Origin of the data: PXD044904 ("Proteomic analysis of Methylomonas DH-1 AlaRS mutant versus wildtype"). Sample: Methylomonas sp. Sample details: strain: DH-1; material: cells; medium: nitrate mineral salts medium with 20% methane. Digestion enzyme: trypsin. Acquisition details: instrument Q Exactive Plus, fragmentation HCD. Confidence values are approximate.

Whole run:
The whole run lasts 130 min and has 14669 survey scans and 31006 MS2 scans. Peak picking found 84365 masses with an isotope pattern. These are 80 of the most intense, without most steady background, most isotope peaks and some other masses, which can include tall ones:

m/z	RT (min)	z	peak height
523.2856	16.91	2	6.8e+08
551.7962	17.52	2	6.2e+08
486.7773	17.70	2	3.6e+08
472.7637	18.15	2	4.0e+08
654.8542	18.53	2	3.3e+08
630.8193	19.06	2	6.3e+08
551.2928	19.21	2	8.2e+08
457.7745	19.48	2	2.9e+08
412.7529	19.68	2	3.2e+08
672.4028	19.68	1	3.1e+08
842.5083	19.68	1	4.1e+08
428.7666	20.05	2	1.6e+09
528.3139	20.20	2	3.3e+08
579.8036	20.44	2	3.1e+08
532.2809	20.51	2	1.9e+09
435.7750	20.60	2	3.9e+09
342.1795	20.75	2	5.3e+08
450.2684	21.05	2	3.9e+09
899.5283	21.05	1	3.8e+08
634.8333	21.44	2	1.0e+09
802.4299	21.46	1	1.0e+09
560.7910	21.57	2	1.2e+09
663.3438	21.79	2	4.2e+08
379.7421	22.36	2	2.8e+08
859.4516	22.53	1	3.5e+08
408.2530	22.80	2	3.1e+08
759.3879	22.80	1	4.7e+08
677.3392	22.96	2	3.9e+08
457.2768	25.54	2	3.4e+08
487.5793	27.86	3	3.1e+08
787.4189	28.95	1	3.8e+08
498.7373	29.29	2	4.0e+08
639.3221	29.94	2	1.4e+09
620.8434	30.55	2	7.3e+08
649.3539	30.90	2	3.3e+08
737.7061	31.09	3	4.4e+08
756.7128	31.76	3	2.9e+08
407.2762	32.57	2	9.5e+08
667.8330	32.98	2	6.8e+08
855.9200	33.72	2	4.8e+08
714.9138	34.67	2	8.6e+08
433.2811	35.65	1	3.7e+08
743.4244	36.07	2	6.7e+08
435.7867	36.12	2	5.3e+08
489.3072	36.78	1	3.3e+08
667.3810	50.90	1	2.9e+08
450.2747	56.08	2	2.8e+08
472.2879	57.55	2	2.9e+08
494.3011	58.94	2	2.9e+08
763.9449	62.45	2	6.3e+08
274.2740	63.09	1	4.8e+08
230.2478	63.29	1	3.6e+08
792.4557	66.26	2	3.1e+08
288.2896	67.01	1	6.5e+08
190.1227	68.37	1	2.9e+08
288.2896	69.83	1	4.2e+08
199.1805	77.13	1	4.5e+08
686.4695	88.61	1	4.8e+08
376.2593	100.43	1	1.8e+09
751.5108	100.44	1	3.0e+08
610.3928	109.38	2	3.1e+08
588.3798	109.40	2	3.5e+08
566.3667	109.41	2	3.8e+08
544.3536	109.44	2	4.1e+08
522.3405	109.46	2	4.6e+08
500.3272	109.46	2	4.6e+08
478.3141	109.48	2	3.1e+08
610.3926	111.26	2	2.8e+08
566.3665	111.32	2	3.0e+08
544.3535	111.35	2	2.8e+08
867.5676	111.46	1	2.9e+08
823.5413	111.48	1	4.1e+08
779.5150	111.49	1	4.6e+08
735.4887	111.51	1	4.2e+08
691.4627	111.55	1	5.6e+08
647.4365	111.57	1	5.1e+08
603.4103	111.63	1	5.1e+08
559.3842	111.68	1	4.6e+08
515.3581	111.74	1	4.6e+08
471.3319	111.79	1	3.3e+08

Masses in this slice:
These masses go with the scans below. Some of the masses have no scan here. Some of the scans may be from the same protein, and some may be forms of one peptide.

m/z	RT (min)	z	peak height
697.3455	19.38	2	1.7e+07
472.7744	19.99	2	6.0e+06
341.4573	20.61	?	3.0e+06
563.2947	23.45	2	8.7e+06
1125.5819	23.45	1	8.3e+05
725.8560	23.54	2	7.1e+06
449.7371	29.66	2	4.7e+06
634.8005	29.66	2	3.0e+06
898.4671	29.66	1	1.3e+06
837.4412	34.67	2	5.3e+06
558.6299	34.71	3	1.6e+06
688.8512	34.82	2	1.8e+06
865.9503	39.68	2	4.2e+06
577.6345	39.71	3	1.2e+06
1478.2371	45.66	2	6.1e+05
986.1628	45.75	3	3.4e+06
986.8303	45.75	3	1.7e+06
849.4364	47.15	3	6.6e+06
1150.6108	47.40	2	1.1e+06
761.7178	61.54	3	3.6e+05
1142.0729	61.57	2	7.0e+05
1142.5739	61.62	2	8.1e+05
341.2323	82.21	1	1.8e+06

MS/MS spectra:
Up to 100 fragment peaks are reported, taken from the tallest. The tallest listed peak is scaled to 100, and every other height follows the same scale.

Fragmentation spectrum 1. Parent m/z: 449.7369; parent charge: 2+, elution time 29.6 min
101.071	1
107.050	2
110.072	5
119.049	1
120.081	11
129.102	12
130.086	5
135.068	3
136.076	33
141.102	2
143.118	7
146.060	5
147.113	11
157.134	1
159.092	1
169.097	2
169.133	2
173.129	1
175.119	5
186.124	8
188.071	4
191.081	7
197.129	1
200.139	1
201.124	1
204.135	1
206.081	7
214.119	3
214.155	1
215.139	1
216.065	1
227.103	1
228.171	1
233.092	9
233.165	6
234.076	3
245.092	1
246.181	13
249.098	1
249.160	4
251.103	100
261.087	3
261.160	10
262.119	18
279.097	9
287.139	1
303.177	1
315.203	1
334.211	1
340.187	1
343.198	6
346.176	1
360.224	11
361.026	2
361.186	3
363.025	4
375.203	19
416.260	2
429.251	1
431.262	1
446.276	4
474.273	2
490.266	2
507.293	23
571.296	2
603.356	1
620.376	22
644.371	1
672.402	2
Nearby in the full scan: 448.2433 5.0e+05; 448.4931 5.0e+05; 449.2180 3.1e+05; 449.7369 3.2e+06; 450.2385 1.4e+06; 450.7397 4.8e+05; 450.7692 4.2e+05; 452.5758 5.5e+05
Putative peptide: DYLFNVK (highly likely, 85%)
Source protein: Protein HflK (A1356_22465, A0A291IK42, Methylomonas koyamae)
Matched peaks: 147.113 -> y1; 246.181 -> y2; 360.224 -> y3; 507.293 -> y4; 620.376 -> y5; 279.097 -> b2; 129.102 -> y1-H2O; 130.086 -> y1-NH3; 228.171 -> y2-H2O; 343.198 -> y3-NH3; 490.266 -> y4-NH3; 603.356 -> y5-NH3; 261.087 -> b2-H2O; 251.103 -> a2; 186.124 -> internal-NV-CO; 214.119 -> internal-NV; 233.165 -> internal-LF-CO; 261.160 -> internal-LF; 262.119 -> internal-FN; 361.186 -> internal-FNV; 375.203 -> internal-LFN; 474.273 -> internal-LFNV; 120.081 -> imm F; 136.076 -> imm Y

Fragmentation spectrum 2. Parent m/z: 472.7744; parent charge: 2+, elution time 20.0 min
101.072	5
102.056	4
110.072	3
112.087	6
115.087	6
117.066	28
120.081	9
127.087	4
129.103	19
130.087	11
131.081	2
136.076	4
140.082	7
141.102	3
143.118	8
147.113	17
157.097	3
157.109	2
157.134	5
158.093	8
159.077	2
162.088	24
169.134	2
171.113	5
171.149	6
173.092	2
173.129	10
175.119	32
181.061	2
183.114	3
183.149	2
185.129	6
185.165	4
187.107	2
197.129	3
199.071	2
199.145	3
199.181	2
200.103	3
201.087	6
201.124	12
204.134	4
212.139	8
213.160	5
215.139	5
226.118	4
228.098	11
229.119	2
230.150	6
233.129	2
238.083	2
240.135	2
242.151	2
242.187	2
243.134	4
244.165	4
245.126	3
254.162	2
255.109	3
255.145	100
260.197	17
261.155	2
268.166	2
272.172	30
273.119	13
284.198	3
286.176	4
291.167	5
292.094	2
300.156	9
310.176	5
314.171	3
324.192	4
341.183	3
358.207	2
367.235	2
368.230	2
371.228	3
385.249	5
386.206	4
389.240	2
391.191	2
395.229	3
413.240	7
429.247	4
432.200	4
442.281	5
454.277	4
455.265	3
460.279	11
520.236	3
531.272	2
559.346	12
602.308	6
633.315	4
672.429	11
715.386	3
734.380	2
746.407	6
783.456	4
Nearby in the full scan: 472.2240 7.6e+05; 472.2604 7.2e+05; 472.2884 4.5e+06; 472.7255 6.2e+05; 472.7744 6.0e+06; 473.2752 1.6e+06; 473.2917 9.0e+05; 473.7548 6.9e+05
Putative peptide: [Carbamidomethyl]-SQIVAEIK (about even, 50%); else [Carbamidomethyl]-SQIVAELK (less likely, 25%)
These differ only by I and L, which have the same mass.
Source protein: Protein HflK (A1356_22465, A0A291IK42, Methylomonas koyamae), if the peptide is right
Matched peaks (best match): 147.113 -> y1; 260.197 -> y2; 389.240 -> y3; 460.279 -> y4; 559.346 -> y5; 672.429 -> y6; 273.119 -> b2; 386.206 -> b3; 129.103 -> y1-H2O; 130.087 -> y1-NH3; 242.187 -> y2-H2O; 371.228 -> y3-H2O; 783.456 -> y7-NH3; 255.109 -> b2-H2O; 117.066 -> a1; 245.126 -> a2; 358.207 -> a3; 284.198 -> internal-IVA; 300.156 -> internal-VAE; 314.171 -> internal-AEI; 413.240 -> internal-IVAE; 101.072 -> imm Q; 102.056 -> imm E

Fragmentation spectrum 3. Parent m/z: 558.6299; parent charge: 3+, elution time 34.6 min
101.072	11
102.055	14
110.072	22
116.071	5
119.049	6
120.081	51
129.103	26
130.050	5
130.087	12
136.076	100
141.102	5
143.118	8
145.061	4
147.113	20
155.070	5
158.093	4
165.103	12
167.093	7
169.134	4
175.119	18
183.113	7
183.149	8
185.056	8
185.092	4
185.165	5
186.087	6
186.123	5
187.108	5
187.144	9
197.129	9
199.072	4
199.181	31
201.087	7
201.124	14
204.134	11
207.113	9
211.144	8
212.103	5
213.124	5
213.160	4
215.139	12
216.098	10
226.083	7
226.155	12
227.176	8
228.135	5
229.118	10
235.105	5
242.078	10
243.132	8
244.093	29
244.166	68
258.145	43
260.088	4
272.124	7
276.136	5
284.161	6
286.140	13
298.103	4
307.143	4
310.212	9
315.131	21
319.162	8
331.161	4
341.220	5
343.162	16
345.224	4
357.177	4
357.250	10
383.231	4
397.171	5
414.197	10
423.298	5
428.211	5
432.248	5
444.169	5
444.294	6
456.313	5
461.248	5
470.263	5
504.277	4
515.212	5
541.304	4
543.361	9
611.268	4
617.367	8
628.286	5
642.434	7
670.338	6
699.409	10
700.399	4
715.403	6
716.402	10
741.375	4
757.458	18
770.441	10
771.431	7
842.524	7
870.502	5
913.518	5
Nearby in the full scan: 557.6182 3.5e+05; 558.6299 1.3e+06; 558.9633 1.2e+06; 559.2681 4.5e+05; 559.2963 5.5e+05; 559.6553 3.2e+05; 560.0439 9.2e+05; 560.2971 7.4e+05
Putative peptide: LINEAEAYANEVIPK (almost certain, 99%)
Source protein: Protein HflK (A1356_22465, A0A291IK42, Methylomonas koyamae)
Matched peaks: 147.113 -> y1; 244.166 -> y2; 357.250 -> y3; 456.313 -> y4; 699.409 -> y6; 770.441 -> y7; 227.176 -> b2; 341.220 -> b3; 470.263 -> b4; 541.304 -> b5; 670.338 -> b6; 741.375 -> b7; 129.103 -> y1-H2O; 130.087 -> y1-NH3; 226.155 -> y2-H2O; 199.181 -> a2; 272.124 -> internal-AEA; 310.212 -> internal-VIP; 315.131 -> internal-NEA; 343.162 -> internal-NEV; 357.177 -> internal-INE; 414.197 -> internal-ANEV; 428.211 -> internal-INEA; 102.055 -> imm E; 136.076 -> imm Y
Apparently also in the isolation window: DSGVDVVVGLR, 2+, precursor 558.31. Ions: 175.119 -> y1; 260.088 -> b3; 345.224 -> y3; 444.294 -> y4; 543.361 -> y5; 642.434 -> y6; 757.458 -> y7

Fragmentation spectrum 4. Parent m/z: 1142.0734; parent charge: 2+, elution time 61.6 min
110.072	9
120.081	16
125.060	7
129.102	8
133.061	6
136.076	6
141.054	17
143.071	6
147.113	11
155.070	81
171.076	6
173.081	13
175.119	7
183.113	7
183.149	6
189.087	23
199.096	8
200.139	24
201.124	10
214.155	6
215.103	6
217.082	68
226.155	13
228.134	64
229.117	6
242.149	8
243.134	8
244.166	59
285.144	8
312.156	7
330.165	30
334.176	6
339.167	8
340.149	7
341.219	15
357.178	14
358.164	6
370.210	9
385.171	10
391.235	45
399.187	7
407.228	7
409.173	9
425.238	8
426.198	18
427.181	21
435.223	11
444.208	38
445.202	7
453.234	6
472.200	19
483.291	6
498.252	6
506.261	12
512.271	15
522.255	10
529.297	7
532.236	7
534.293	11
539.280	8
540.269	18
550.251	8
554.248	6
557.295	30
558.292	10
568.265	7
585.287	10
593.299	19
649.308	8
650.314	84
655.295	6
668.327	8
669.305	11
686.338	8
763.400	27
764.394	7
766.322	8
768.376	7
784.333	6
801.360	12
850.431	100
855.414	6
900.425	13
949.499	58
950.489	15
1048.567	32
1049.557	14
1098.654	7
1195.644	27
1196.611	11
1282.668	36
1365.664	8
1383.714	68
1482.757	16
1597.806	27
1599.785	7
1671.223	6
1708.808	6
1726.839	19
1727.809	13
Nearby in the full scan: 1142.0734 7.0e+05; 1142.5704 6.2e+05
Putative peptide: SELNLEDVTSFVVSIGSDFPK (almost certain, 99%)
Source protein: DUF502 domain-containing protein (A1356_07625, A0A177PFJ0, Methylomonas koyamae)
Matched peaks: 147.113 -> y1; 244.166 -> y2; 391.235 -> y3; 506.261 -> y4; 593.299 -> y5; 650.314 -> y6; 763.400 -> y7; 850.431 -> y8; 949.499 -> y9; 1048.567 -> y10; 1195.644 -> y11; 1282.668 -> y12; 1383.714 -> y13; 1597.806 -> y15; 1726.839 -> y16; 217.082 -> b2; 330.165 -> b3; 444.208 -> b4; 557.295 -> b5; 686.338 -> b6; 801.360 -> b7; 900.425 -> b8; 129.102 -> y1-H2O; 226.155 -> y2-H2O; 855.414 -> y16-NH3^2; 312.156 -> b3-H2O; 426.198 -> b4-H2O; 427.181 -> b4-NH3; 539.280 -> b5-H2O; 540.269 -> b5-NH3; 668.327 -> b6-H2O; 669.305 -> b6-NH3; 784.333 -> b7-NH3; 189.087 -> a2; 529.297 -> a5; 183.113 -> internal-VT-H2O; 200.139 -> internal-LN-CO; 201.124 -> internal-VT; 215.103 -> internal-DV; 228.134 -> internal-LN; 243.134 -> internal-EL; 334.176 -> internal-SFV; 339.167 -> internal-ELN-H2O; 340.149 -> internal-LED-H2O; 341.219 -> internal-LNL; 357.178 -> internal-ELN; 358.164 -> internal-LED; 435.223 -> internal-VTSF; 472.200 -> internal-NLED; 120.081 -> imm F

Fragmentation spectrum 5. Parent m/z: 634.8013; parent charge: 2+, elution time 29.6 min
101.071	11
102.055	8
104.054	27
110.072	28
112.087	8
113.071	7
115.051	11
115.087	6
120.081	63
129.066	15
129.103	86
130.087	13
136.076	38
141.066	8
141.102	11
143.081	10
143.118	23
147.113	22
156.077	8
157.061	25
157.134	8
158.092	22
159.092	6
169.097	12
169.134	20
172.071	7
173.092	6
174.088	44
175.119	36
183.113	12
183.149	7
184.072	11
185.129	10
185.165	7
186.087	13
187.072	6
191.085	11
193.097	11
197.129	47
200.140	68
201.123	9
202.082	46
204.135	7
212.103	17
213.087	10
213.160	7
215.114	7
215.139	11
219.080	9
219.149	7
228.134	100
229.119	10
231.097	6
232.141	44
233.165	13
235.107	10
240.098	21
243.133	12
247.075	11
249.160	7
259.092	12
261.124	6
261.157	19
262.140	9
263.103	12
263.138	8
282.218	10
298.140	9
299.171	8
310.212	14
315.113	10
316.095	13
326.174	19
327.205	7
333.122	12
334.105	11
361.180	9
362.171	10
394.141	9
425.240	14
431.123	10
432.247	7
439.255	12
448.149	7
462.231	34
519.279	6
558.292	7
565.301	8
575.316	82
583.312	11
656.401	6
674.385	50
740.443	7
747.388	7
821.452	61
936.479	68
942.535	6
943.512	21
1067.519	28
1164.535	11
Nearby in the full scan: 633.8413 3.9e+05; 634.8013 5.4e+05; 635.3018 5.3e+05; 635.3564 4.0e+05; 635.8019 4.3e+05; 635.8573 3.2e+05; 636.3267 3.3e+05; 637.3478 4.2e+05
Putative peptide: NSMDFVLTEGR (almost certain, 99%)
Source protein: Protein HflK (A1356_22465, A0A291IK42, Methylomonas koyamae)
Matched peaks: 175.119 -> y1; 232.141 -> y2; 361.180 -> y3; 462.231 -> y4; 575.316 -> y5; 674.385 -> y6; 821.452 -> y7; 936.479 -> y8; 1067.519 -> y9; 202.082 -> b2; 333.122 -> b3; 448.149 -> b4; 158.092 -> y1-NH3; 215.114 -> y2-NH3; 558.292 -> y5-NH3; 184.072 -> b2-H2O; 315.113 -> b3-H2O; 316.095 -> b3-NH3; 431.123 -> b4-NH3; 174.088 -> a2; 334.105 -> internal-SMD; 362.171 -> internal-DFV; 394.141 -> internal-MDF; 102.055 -> imm E; 104.054 -> imm M; 112.087 -> imm R-NH3; 120.081 -> imm F

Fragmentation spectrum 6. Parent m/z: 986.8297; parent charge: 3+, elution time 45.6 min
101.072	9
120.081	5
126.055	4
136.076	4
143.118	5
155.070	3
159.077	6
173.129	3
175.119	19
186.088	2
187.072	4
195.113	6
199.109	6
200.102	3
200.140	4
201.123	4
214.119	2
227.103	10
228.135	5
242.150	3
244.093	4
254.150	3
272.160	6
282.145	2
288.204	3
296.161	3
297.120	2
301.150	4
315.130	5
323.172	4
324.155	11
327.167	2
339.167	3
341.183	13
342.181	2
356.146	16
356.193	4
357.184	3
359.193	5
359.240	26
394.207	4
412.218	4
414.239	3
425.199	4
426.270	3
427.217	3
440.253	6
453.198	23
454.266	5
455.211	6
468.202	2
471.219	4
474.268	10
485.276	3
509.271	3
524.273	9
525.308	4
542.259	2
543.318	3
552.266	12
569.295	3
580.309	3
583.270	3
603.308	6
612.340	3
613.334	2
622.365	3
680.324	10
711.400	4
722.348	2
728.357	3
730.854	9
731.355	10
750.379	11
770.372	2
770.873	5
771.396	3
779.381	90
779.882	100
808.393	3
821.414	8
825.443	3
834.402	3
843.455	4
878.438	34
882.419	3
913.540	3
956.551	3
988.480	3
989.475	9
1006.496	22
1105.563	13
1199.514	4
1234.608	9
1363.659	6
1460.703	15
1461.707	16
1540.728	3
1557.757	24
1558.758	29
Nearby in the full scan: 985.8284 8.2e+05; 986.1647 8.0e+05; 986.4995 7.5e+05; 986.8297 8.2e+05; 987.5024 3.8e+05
Putative peptide: TGISIASVNLQDAQPPEEVQGAFEDAIR isolated at M+3 (almost certain, 98%)
Source protein: Protein HflK (A1356_22465, A0A291IK42, Methylomonas koyamae)
Matched peaks: 175.119 -> y1; 288.204 -> y2; 359.240 -> y3; 474.268 -> y4; 603.308 -> y5; 750.379 -> y6; 821.414 -> y7; 878.438 -> y8; 1006.496 -> y9; 1105.563 -> y10; 1234.608 -> y11; 1363.659 -> y12; 1460.703 -> y13; 730.854 -> y13^2; 1557.757 -> y14; 779.381 -> y14^2; 159.077 -> b2; 272.160 -> b3; 359.193 -> b4; 543.318 -> b6; 843.455 -> b9; 956.551 -> b10; 988.480 -> y9-H2O; 989.475 -> y9-NH3; 722.348 -> y13-NH3^2; 1540.728 -> y14-NH3; 770.372 -> y14-H2O^2; 770.873 -> y14-NH3^2; 834.402 -> y15-H2O^2; 254.150 -> b3-H2O; 341.183 -> b4-H2O; 454.266 -> b5-H2O; 525.308 -> b6-H2O; 612.340 -> b7-H2O; 711.400 -> b8-H2O; 825.443 -> b9-H2O; 173.129 -> internal-IS-CO; 186.088 -> internal-QG; 187.072 -> internal-DA; 195.113 -> internal-PP; 199.109 -> internal-PE-CO; 200.102 -> internal-AQ; 200.140 -> internal-NL-CO; 201.123 -> internal-IS; 214.119 -> internal-VN; 227.103 -> internal-PE; 228.135 -> internal-NL; 242.150 -> internal-LQ; 244.093 -> internal-QD; 301.150 -> internal-SVN; 315.130 -> internal-QDA; 323.172 -> internal-QPP; 324.155 -> internal-PPE; 356.146 -> internal-PEE; 356.193 -> internal-NLQ; 394.207 -> internal-AQPP; 453.198 -> internal-PPEE; 455.211 -> internal-PEEV; 471.219 -> internal-NLQD; 552.266 -> internal-PPEEV; 583.270 -> internal-PEEVQ; 680.324 -> internal-PPEEVQ; 101.072 -> imm Q; 120.081 -> imm F; 731.355 -> y13^2+i; 779.882 -> y14^2+i; 1461.707 -> y13+i; 1558.758 -> y14+i

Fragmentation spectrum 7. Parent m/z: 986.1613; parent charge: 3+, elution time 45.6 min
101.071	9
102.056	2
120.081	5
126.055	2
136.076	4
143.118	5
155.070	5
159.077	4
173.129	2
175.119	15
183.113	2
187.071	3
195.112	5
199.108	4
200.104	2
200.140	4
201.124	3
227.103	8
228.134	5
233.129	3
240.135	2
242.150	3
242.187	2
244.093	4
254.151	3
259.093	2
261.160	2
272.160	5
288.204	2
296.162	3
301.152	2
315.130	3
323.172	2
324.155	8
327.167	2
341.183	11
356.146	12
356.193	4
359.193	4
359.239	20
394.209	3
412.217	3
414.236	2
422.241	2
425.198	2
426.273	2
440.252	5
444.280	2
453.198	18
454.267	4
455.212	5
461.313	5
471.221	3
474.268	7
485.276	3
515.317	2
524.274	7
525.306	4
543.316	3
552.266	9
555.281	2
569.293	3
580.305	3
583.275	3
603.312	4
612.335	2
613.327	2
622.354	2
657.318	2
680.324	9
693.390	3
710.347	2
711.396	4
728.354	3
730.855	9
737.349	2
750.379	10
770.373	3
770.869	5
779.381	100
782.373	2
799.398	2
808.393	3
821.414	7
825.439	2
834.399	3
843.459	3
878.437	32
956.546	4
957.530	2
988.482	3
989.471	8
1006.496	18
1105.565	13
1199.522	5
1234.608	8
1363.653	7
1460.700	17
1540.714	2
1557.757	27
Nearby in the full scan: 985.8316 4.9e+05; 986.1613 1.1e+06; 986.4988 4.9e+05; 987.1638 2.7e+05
Putative peptide: TGISIASVNLQDAQPPEEVQGAFEDAIR isolated at M+1 (almost certain, 98%)
Source protein: Protein HflK (A1356_22465, A0A291IK42, Methylomonas koyamae)
Matched peaks: 175.119 -> y1; 288.204 -> y2; 359.239 -> y3; 474.268 -> y4; 603.312 -> y5; 750.379 -> y6; 821.414 -> y7; 878.437 -> y8; 1006.496 -> y9; 1105.565 -> y10; 1234.608 -> y11; 1363.653 -> y12; 1460.700 -> y13; 730.855 -> y13^2; 1557.757 -> y14; 779.381 -> y14^2; 159.077 -> b2; 272.160 -> b3; 359.193 -> b4; 543.316 -> b6; 843.459 -> b9; 956.546 -> b10; 988.482 -> y9-H2O; 989.471 -> y9-NH3; 770.373 -> y14-H2O^2; 770.869 -> y14-NH3^2; 834.399 -> y15-H2O^2; 254.151 -> b3-H2O; 341.183 -> b4-H2O; 454.267 -> b5-H2O; 525.306 -> b6-H2O; 612.335 -> b7-H2O; 515.317 -> a6; 173.129 -> internal-IS-CO; 183.113 -> internal-IS-H2O; 187.071 -> internal-DA; 195.112 -> internal-PP; 199.108 -> internal-PE-CO; 200.104 -> internal-AQ; 200.140 -> internal-NL-CO; 201.124 -> internal-IS; 227.103 -> internal-PE; 228.134 -> internal-NL; 242.150 -> internal-LQ; 244.093 -> internal-QD; 259.093 -> internal-EE; 301.152 -> internal-SVN; 315.130 -> internal-QDA; 323.172 -> internal-QPP; 324.155 -> internal-PPE; 356.146 -> internal-PEE; 356.193 -> internal-NLQ; 394.209 -> internal-AQPP; 414.236 -> internal-SVNL; 453.198 -> internal-PPEE; 455.212 -> internal-PEEV; 471.221 -> internal-NLQD; 552.266 -> internal-PPEEV; 583.275 -> internal-PEEVQ; 680.324 -> internal-PPEEVQ; 101.071 -> imm Q; 102.056 -> imm E; 120.081 -> imm F

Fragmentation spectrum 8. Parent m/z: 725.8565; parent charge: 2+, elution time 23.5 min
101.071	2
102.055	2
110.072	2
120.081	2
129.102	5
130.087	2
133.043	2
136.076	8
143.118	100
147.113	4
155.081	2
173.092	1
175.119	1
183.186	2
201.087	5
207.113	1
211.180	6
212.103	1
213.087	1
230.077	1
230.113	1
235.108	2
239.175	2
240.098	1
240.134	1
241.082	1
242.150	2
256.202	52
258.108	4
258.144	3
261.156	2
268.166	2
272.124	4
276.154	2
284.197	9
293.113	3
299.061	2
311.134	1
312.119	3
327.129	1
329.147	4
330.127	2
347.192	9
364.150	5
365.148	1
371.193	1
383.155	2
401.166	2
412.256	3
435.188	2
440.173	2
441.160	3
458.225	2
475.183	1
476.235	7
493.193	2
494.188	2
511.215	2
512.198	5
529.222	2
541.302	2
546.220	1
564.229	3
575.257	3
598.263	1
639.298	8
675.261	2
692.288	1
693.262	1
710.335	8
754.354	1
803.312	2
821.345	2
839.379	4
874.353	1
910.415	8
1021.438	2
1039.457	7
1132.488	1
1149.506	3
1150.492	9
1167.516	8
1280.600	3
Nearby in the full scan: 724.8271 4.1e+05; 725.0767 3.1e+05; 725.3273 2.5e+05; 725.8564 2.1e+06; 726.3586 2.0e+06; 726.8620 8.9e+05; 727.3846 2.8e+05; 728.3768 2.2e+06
Putative peptide: [Carbamidomethyl]-IIQEAEAYEAEK (highly likely, 85%)
Source protein: Protein HflK (A1356_22465, A0A291IK42, Methylomonas koyamae)
Matched peaks: 147.113 -> y1; 276.154 -> y2; 347.192 -> y3; 476.235 -> y4; 639.298 -> y5; 710.335 -> y6; 839.379 -> y7; 910.415 -> y8; 1039.457 -> y9; 1167.516 -> y10; 1280.600 -> y11; 284.197 -> b2; 412.256 -> b3; 541.302 -> b4; 129.102 -> y1-H2O; 130.087 -> y1-NH3; 258.144 -> y2-H2O; 458.225 -> y4-H2O; 1021.438 -> y9-H2O; 1149.506 -> y10-H2O; 1150.492 -> y10-NH3; 575.257 -> y10-H2O^2; 143.118 -> a1; 256.202 -> a2; 173.092 -> internal-EA-CO; 201.087 -> internal-EA; 207.113 -> internal-AY-CO; 230.113 -> internal-QE-CO; 235.108 -> internal-AY; 240.098 -> internal-QE-H2O; 242.150 -> internal-IQ; 258.108 -> internal-QE; 272.124 -> internal-AEA; 293.113 -> internal-YE; 311.134 -> internal-QEA-H2O; 312.119 -> internal-EAE-H2O; 329.147 -> internal-QEA; 330.127 -> internal-EAE; 364.150 -> internal-EAY; 371.193 -> internal-IQE; 401.166 -> internal-EAEA; 435.188 -> internal-AEAY; 493.193 -> internal-EAYE; 101.071 -> imm Q; 102.055 -> imm E; 136.076 -> imm Y

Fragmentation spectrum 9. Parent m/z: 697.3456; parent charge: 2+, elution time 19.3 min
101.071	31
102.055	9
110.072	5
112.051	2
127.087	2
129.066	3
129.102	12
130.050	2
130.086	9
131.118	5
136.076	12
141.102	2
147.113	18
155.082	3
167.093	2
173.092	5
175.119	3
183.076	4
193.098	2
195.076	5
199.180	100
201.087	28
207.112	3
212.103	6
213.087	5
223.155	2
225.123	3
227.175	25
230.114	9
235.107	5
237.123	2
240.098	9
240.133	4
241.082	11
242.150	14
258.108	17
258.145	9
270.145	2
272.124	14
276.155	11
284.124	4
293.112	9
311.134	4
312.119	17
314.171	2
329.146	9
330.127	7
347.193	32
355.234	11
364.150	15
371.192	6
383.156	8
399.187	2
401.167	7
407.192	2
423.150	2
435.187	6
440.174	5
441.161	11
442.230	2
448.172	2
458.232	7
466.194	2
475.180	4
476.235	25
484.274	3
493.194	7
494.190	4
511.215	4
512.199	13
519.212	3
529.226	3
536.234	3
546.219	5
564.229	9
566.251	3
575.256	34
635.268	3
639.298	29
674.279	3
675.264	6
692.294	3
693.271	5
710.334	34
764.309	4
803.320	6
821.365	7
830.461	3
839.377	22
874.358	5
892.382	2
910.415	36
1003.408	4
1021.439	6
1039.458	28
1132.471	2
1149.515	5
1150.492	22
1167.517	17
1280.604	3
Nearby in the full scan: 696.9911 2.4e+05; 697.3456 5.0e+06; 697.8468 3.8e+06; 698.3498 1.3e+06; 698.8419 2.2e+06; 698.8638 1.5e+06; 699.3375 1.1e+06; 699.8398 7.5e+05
Relative to scan 8, the neutral mass is about 57.02 Da lighter. Recurring here: scan 8's y4, y5, y6, y7, y8, y9, y10 and y11. Shifted by that mass: scan 8's b2 to 227.175, b3 to 355.234, b4 to 484.274.
Putative peptide: IIQEAEAYEAEK (almost certain, 98%)
Source protein: Protein HflK (A1356_22465, A0A291IK42, Methylomonas koyamae)
Matched peaks: 147.113 -> y1; 276.155 -> y2; 347.193 -> y3; 476.235 -> y4; 639.298 -> y5; 710.334 -> y6; 839.377 -> y7; 910.415 -> y8; 1039.458 -> y9; 1167.517 -> y10; 1280.604 -> y11; 227.175 -> b2; 355.234 -> b3; 484.274 -> b4; 129.102 -> y1-H2O; 130.086 -> y1-NH3; 258.145 -> y2-H2O; 821.365 -> y7-H2O; 1021.439 -> y9-H2O; 1149.515 -> y10-H2O; 1150.492 -> y10-NH3; 575.256 -> y10-H2O^2; 199.180 -> a2; 173.092 -> internal-EA-CO; 183.076 -> internal-EA-H2O; 201.087 -> internal-EA; 207.112 -> internal-AY-CO; 230.114 -> internal-QE-CO; 235.107 -> internal-AY; 240.098 -> internal-QE-H2O; 242.150 -> internal-IQ; 258.108 -> internal-QE; 272.124 -> internal-AEA; 293.112 -> internal-YE; 311.134 -> internal-QEA-H2O; 312.119 -> internal-EAE-H2O; 329.146 -> internal-QEA; 330.127 -> internal-EAE; 364.150 -> internal-EAY; 371.192 -> internal-IQE; 401.167 -> internal-EAEA; 435.187 -> internal-AEAY; 442.230 -> internal-IQEA; 493.194 -> internal-EAYE; 101.071 -> imm Q; 102.055 -> imm E; 136.076 -> imm Y

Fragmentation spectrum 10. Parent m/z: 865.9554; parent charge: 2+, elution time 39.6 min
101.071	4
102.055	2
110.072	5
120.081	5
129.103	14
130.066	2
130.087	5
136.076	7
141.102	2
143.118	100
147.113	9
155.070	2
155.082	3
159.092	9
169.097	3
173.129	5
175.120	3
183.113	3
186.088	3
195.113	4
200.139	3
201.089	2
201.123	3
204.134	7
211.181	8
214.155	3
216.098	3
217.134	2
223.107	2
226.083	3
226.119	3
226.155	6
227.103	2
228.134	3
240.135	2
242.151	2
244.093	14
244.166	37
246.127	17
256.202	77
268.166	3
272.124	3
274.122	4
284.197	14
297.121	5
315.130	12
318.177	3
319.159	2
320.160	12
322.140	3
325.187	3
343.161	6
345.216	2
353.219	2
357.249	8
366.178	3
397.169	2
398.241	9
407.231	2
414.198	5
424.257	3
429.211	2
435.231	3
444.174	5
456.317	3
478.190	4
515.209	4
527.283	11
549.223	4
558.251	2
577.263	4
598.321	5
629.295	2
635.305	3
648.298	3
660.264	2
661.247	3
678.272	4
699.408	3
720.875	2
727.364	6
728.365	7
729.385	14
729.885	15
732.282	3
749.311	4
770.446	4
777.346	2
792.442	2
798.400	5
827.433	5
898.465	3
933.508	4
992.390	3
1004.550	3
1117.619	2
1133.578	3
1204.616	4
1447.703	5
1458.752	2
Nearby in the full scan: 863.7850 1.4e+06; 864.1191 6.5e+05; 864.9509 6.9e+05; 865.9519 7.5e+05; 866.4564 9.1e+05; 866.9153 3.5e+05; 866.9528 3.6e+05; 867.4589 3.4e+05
Compared with scan 3, this peptide measures about 57.03 Da heavier. The peaks in common include that scan's y1, y2, y3, y4, y6 and y7. Moved by the same mass: that scan's b2 to 284.197, b3 to 398.241, b4 to 527.283, b5 to 598.321, b6 to 727.364.
Putative peptide: [Carbamidomethyl]-LINEAEAYANEVIPK (more likely than not, 75%)
Source protein: Protein HflK (A1356_22465, A0A291IK42, Methylomonas koyamae), if the peptide is right
Matched peaks: 147.113 -> y1; 244.166 -> y2; 357.249 -> y3; 456.317 -> y4; 699.408 -> y6; 770.446 -> y7; 933.508 -> y8; 1004.550 -> y9; 1133.578 -> y10; 1204.616 -> y11; 1447.703 -> y13; 284.197 -> b2; 398.241 -> b3; 527.283 -> b4; 598.321 -> b5; 727.364 -> b6; 798.400 -> b7; 129.103 -> y1-H2O; 130.087 -> y1-NH3; 226.155 -> y2-H2O; 143.118 -> a1; 256.202 -> a2; 186.088 -> internal-AN; 200.139 -> internal-IN-CO; 201.089 -> internal-EA; 216.098 -> internal-NE-CO; 226.083 -> internal-NE-H2O; 228.134 -> internal-IN; 244.093 -> internal-NE; 272.124 -> internal-AEA; 297.121 -> internal-NEA-H2O; 315.130 -> internal-NEA; 343.161 -> internal-NEV; 414.198 -> internal-ANEV; 444.174 -> internal-NEAE; 478.190 -> internal-YANE; 102.055 -> imm E; 136.076 -> imm Y

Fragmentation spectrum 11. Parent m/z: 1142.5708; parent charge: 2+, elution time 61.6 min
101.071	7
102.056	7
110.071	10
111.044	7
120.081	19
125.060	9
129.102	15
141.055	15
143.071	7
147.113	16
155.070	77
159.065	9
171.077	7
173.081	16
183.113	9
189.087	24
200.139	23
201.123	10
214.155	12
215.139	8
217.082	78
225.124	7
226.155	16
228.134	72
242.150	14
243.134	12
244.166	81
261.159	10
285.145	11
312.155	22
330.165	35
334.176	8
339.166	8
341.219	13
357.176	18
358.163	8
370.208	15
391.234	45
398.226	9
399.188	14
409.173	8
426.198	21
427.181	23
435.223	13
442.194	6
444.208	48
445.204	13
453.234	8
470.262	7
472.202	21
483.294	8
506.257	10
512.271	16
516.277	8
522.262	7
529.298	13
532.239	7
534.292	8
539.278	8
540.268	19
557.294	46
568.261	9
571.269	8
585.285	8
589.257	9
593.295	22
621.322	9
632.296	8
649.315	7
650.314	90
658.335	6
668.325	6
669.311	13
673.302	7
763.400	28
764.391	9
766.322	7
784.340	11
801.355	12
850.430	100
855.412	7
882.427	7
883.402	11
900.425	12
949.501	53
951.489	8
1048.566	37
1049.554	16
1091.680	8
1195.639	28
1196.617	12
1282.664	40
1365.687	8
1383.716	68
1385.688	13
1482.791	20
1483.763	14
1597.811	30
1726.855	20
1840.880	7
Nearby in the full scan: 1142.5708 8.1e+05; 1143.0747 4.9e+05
Putative peptide: SELNLEDVTSFVVSIGSDFPK isolated at M+1 (almost certain, 99%)
Source protein: DUF502 domain-containing protein (A1356_07625, A0A177PFJ0, Methylomonas koyamae)
Matched peaks: 147.113 -> y1; 244.166 -> y2; 391.234 -> y3; 506.257 -> y4; 593.295 -> y5; 650.314 -> y6; 763.400 -> y7; 850.430 -> y8; 949.501 -> y9; 1048.566 -> y10; 1195.639 -> y11; 1282.664 -> y12; 1383.716 -> y13; 1482.791 -> y14; 1597.811 -> y15; 1726.855 -> y16; 217.082 -> b2; 330.165 -> b3; 444.208 -> b4; 557.294 -> b5; 801.355 -> b7; 900.425 -> b8; 129.102 -> y1-H2O; 226.155 -> y2-H2O; 632.296 -> y6-H2O; 516.277 -> y10-NH3^2; 855.412 -> y16-NH3^2; 312.155 -> b3-H2O; 426.198 -> b4-H2O; 427.181 -> b4-NH3; 539.278 -> b5-H2O; 540.268 -> b5-NH3; 668.325 -> b6-H2O; 669.311 -> b6-NH3; 784.340 -> b7-NH3; 882.427 -> b8-H2O; 883.402 -> b8-NH3; 189.087 -> a2; 529.298 -> a5; 183.113 -> internal-VT-H2O; 200.139 -> internal-LN-CO; 201.123 -> internal-VT; 215.139 -> internal-EL-CO; 225.124 -> internal-EL-H2O; 228.134 -> internal-LN; 243.134 -> internal-EL; 334.176 -> internal-SFV; 339.166 -> internal-ELN-H2O; 341.219 -> internal-LNL; 357.176 -> internal-ELN; 358.163 -> internal-LED; 435.223 -> internal-VTSF; 470.262 -> internal-ELNL; 472.202 -> internal-NLED; 102.056 -> imm E; 120.081 -> imm F

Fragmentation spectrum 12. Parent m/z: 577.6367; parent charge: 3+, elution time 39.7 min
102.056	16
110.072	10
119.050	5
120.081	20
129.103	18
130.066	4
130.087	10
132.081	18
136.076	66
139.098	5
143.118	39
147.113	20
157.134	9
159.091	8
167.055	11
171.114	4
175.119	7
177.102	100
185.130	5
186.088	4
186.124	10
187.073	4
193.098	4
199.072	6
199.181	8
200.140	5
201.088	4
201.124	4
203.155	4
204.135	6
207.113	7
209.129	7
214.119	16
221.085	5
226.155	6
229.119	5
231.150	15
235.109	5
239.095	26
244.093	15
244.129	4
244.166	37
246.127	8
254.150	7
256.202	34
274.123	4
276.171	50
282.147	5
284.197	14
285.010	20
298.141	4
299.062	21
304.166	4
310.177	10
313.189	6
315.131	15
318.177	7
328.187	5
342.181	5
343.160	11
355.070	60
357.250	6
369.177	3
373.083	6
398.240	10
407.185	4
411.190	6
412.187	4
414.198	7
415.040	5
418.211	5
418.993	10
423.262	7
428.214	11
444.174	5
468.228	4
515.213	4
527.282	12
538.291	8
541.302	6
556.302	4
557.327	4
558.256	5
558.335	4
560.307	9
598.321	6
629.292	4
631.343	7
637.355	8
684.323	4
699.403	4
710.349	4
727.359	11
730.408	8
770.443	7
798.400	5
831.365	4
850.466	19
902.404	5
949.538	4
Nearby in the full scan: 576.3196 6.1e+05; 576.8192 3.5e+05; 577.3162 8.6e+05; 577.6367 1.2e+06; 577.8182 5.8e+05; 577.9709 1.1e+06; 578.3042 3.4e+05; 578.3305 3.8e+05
Against scan 3, the neutral mass is about 57.02 Da heavier. Recurring here: that scan's y1, y2, y3, y6 and y7. Moved by the same mass: scan 3's b2 to 284.197, b3 to 398.240, b4 to 527.282, b5 to 598.321, b6 to 727.359.
Putative peptide: [Carbamidomethyl]-LINEAEAYANEVIPK (highly likely, 90%)
Source protein: Protein HflK (A1356_22465, A0A291IK42, Methylomonas koyamae)
Matched peaks: 147.113 -> y1; 244.166 -> y2; 357.250 -> y3; 699.403 -> y6; 770.443 -> y7; 171.114 -> b1; 284.197 -> b2; 398.240 -> b3; 527.282 -> b4; 598.321 -> b5; 727.359 -> b6; 798.400 -> b7; 129.103 -> y1-H2O; 130.087 -> y1-NH3; 226.155 -> y2-H2O; 143.118 -> a1; 256.202 -> a2; 315.131 -> internal-NEA; 343.160 -> internal-NEV; 414.198 -> internal-ANEV; 428.214 -> internal-INEA; 444.174 -> internal-NEAE; 102.056 -> imm E; 136.076 -> imm Y

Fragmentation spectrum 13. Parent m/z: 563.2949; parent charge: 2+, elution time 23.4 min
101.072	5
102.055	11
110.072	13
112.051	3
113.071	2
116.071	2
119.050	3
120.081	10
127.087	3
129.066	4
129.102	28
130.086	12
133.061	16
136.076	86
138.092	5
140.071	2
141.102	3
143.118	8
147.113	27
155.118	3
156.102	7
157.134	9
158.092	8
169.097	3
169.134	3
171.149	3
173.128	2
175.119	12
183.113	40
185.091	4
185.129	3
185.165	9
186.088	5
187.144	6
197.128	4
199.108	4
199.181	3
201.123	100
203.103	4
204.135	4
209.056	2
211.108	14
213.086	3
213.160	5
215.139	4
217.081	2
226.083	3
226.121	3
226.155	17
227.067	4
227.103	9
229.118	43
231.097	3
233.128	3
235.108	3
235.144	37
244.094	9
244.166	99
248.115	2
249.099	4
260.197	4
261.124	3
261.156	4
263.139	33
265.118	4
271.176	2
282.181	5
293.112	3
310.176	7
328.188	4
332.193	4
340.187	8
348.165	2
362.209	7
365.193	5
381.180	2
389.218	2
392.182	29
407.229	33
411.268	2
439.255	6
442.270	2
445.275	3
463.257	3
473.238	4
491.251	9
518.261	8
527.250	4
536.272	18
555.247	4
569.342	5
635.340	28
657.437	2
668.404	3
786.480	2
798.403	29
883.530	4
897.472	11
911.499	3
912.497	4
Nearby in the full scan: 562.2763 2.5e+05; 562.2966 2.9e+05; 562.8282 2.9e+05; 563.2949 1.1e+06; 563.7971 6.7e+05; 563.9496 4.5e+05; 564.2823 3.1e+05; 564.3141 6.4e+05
Putative peptide: EVVYVEYPK (almost certain, 99%)
Source protein: DUF502 domain-containing protein (A1356_07625, A0A177PFJ0, Methylomonas koyamae)
Matched peaks: 147.113 -> y1; 244.166 -> y2; 407.229 -> y3; 536.272 -> y4; 635.340 -> y5; 798.403 -> y6; 897.472 -> y7; 229.118 -> b2; 328.188 -> b3; 491.251 -> b4; 129.102 -> y1-H2O; 130.086 -> y1-NH3; 226.155 -> y2-H2O; 389.218 -> y3-H2O; 518.261 -> y4-H2O; 211.108 -> b2-H2O; 310.176 -> b3-H2O; 473.238 -> b4-H2O; 102.055 -> a1; 201.123 -> a2; 463.257 -> a4; 233.128 -> internal-YP-CO; 235.144 -> internal-VY-CO; 261.124 -> internal-YP; 263.139 -> internal-VY; 265.118 -> internal-EY-CO; 293.112 -> internal-EY; 362.209 -> internal-VVY; 392.182 -> internal-YVE; 555.247 -> internal-YVEY; 136.076 -> imm Y

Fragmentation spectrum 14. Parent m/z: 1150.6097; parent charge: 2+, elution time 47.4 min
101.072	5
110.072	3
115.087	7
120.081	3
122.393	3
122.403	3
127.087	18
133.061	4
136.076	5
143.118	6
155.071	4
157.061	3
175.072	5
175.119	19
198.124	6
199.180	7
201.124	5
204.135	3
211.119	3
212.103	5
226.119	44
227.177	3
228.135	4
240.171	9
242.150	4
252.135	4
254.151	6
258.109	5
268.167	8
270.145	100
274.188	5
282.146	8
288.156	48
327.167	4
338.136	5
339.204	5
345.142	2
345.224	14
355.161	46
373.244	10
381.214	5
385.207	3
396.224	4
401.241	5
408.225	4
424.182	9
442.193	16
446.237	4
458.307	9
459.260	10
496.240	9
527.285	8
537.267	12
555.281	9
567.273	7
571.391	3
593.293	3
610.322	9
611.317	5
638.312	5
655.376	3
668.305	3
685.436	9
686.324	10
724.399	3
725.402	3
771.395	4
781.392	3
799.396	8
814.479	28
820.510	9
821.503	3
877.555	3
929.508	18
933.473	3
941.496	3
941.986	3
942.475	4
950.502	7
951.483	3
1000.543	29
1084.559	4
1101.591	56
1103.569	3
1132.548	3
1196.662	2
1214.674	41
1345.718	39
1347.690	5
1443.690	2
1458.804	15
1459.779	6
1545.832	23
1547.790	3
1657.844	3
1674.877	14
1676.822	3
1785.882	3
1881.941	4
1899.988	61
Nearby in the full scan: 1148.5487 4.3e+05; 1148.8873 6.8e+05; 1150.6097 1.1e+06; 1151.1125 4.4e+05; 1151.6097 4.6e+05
Putative peptide: SSLIPQESLMLTADENIIAVR (almost certain, 99%)
Source protein: Protein HflK (A1356_22465, A0A291IK42, Methylomonas koyamae)
Matched peaks: 175.119 -> y1; 274.188 -> y2; 345.224 -> y3; 458.307 -> y4; 571.391 -> y5; 685.436 -> y6; 814.479 -> y7; 929.508 -> y8; 1000.543 -> y9; 1101.591 -> y10; 1214.674 -> y11; 1345.718 -> y12; 1458.804 -> y13; 1545.832 -> y14; 1674.877 -> y15; 1899.988 -> y17; 950.502 -> y17^2; 175.072 -> b2; 288.156 -> b3; 401.241 -> b4; 1084.559 -> y10-NH3; 1196.662 -> y11-H2O; 1657.844 -> y15-NH3; 941.496 -> y17-H2O^2; 941.986 -> y17-NH3^2; 157.061 -> b2-H2O; 270.145 -> b3-H2O; 373.244 -> a4; 198.124 -> internal-PQ-CO; 199.180 -> internal-LI-CO; 201.124 -> internal-SL; 226.119 -> internal-PQ; 227.177 -> internal-LI; 228.135 -> internal-NI; 258.109 -> internal-QE; 339.204 -> internal-IPQ; 345.142 -> internal-QES; 355.161 -> internal-PQE; 442.193 -> internal-PQES; 555.281 -> internal-PQESL; 686.324 -> internal-PQESLM; 101.072 -> imm Q

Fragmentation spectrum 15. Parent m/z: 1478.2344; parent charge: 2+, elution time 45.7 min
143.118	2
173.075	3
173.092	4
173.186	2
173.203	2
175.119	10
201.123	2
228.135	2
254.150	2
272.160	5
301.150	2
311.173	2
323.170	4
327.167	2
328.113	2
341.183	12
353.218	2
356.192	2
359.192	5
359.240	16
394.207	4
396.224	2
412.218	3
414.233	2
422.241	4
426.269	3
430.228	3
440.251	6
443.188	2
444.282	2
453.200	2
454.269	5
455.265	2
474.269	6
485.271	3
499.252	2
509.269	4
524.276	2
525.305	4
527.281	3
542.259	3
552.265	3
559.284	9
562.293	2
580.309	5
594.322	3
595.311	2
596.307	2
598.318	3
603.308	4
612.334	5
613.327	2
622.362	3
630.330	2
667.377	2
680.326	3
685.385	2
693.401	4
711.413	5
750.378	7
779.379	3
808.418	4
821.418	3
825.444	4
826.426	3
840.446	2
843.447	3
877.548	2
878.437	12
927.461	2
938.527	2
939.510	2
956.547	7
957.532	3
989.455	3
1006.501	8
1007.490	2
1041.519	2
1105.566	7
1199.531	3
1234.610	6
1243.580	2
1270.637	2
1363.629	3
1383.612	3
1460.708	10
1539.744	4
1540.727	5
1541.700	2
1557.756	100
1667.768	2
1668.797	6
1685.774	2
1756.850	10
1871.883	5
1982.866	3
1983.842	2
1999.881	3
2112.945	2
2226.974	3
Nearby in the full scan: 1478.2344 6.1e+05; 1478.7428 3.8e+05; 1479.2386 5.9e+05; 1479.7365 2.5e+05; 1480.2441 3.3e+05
Putative peptide: TGISIASVNLQDAQPPEEVQGAFEDAIR (almost certain, 99%)
Source protein: Protein HflK (A1356_22465, A0A291IK42, Methylomonas koyamae)
Matched peaks: 175.119 -> y1; 359.240 -> y3; 474.269 -> y4; 603.308 -> y5; 750.378 -> y6; 821.418 -> y7; 878.437 -> y8; 1006.501 -> y9; 1105.566 -> y10; 1234.610 -> y11; 1363.629 -> y12; 1460.708 -> y13; 1557.756 -> y14; 779.379 -> y14^2; 1756.850 -> y16; 1871.883 -> y17; 272.160 -> b3; 359.192 -> b4; 843.447 -> b9; 956.547 -> b10; 989.455 -> y9-NH3; 1539.744 -> y14-H2O; 1540.727 -> y14-NH3; 1668.797 -> y15-NH3; 254.150 -> b3-H2O; 341.183 -> b4-H2O; 454.269 -> b5-H2O; 525.305 -> b6-H2O; 612.334 -> b7-H2O; 711.413 -> b8-H2O; 825.444 -> b9-H2O; 826.426 -> b9-NH3; 938.527 -> b10-H2O; 939.510 -> b10-NH3; 201.123 -> internal-IS; 228.135 -> internal-NL; 301.150 -> internal-SVN; 323.170 -> internal-QPP; 356.192 -> internal-NLQ; 394.207 -> internal-AQPP; 414.233 -> internal-SVNL; 443.188 -> internal-QDAQ; 453.200 -> internal-PPEE; 455.265 -> internal-VNLQ; 552.265 -> internal-PPEEV; 680.326 -> internal-PPEEVQ

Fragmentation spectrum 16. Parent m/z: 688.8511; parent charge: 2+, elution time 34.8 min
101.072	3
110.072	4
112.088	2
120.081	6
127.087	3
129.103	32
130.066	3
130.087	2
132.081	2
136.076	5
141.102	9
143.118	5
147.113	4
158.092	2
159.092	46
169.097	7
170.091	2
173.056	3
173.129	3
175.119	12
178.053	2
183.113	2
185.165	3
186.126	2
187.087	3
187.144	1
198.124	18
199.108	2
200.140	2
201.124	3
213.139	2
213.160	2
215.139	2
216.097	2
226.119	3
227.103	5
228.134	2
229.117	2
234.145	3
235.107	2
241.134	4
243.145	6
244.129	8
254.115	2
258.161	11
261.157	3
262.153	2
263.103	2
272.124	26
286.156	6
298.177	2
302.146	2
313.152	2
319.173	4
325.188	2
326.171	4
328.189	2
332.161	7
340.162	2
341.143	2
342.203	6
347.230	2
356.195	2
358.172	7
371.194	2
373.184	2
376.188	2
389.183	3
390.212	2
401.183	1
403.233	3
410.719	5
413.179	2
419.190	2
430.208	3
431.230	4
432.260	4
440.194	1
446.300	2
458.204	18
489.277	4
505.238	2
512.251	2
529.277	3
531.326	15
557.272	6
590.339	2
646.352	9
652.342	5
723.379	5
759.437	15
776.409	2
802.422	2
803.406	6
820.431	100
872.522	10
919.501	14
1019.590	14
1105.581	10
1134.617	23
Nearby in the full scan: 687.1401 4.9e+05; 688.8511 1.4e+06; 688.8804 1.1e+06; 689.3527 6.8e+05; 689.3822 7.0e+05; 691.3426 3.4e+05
Putative peptide: DGVWVPAYVTNR (almost certain, 99%)
Source protein: DUF502 domain-containing protein (A1356_07625, A0A177PFJ0, Methylomonas koyamae)
Matched peaks: 175.119 -> y1; 390.212 -> y3; 489.277 -> y4; 652.342 -> y5; 723.379 -> y6; 820.431 -> y7; 410.719 -> y7^2; 919.501 -> y8; 1105.581 -> y9; 173.056 -> b2; 272.124 -> b3; 458.204 -> b4; 557.272 -> b5; 158.092 -> y1-NH3; 373.184 -> y3-NH3; 802.422 -> y7-H2O; 803.406 -> y7-NH3; 254.115 -> b3-H2O; 440.194 -> b4-H2O; 244.129 -> a3; 430.208 -> a4; 529.277 -> a5; 141.102 -> internal-PA-CO; 169.097 -> internal-PA; 173.129 -> internal-VT-CO; 183.113 -> internal-VT-H2O; 201.124 -> internal-VT; 216.097 -> internal-TN; 235.107 -> internal-AY; 258.161 -> internal-VW-CO; 286.156 -> internal-VW; 332.161 -> internal-PAY; 431.230 -> internal-VPAY; 112.088 -> imm R-NH3; 136.076 -> imm Y; 159.092 -> imm W

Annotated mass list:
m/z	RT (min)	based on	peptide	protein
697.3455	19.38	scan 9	IIQEAEAYEAEK	Protein HflK (A0A291IK42)
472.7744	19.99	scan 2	[Carbamidomethyl]-SQIVAEIK (only a guess)	Protein HflK (A0A291IK42), if the peptide is right
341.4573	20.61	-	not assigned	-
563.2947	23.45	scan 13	EVVYVEYPK	DUF502 domain-containing protein (A0A177PFJ0)
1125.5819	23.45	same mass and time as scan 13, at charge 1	EVVYVEYPK	DUF502 domain-containing protein (A0A177PFJ0)
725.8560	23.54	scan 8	[Carbamidomethyl]-IIQEAEAYEAEK	Protein HflK (A0A291IK42)
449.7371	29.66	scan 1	DYLFNVK	Protein HflK (A0A291IK42)
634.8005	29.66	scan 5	NSMDFVLTEGR	Protein HflK (A0A291IK42)
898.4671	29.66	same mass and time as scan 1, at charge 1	DYLFNVK	Protein HflK (A0A291IK42)
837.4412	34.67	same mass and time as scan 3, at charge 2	LINEAEAYANEVIPK	Protein HflK (A0A291IK42)
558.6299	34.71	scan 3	LINEAEAYANEVIPK	Protein HflK (A0A291IK42)
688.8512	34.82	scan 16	DGVWVPAYVTNR	DUF502 domain-containing protein (A0A177PFJ0)
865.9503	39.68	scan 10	[Carbamidomethyl]-LINEAEAYANEVIPK (uncertain)	Protein HflK (A0A291IK42), if the peptide is right
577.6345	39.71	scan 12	[Carbamidomethyl]-LINEAEAYANEVIPK	Protein HflK (A0A291IK42)
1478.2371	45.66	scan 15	TGISIASVNLQDAQPPEEVQGAFEDAIR	Protein HflK (A0A291IK42)
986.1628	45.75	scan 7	TGISIASVNLQDAQPPEEVQGAFEDAIR isolated at M+1	Protein HflK (A0A291IK42)
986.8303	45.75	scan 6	TGISIASVNLQDAQPPEEVQGAFEDAIR isolated at M+3	Protein HflK (A0A291IK42)
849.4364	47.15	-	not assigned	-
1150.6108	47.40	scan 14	SSLIPQESLMLTADENIIAVR	Protein HflK (A0A291IK42)
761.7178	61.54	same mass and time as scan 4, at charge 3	SELNLEDVTSFVVSIGSDFPK	DUF502 domain-containing protein (A0A177PFJ0)
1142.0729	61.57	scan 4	SELNLEDVTSFVVSIGSDFPK	DUF502 domain-containing protein (A0A177PFJ0)
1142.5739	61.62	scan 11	SELNLEDVTSFVVSIGSDFPK isolated at M+1	DUF502 domain-containing protein (A0A177PFJ0)
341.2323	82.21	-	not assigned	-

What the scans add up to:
- Scans 1, 3, 5, 6, 7, 8, 9, 12, 14 and 15: 6 peptides of Protein HflK (A1356_22465, A0A291IK42, Methylomonas koyamae). These scans cover residues 125-145, 157-163, 184-194, 214-241, 249-263 and 271-282 of its 387 residues. Scans 2 and 10 may belong here too.
- Scans 4, 11, 13 and 16: 3 peptides of DUF502 domain-containing protein (A1356_07625, A0A177PFJ0, Methylomonas koyamae). These scans cover residues 130-150 and 181-201 of its 210 residues.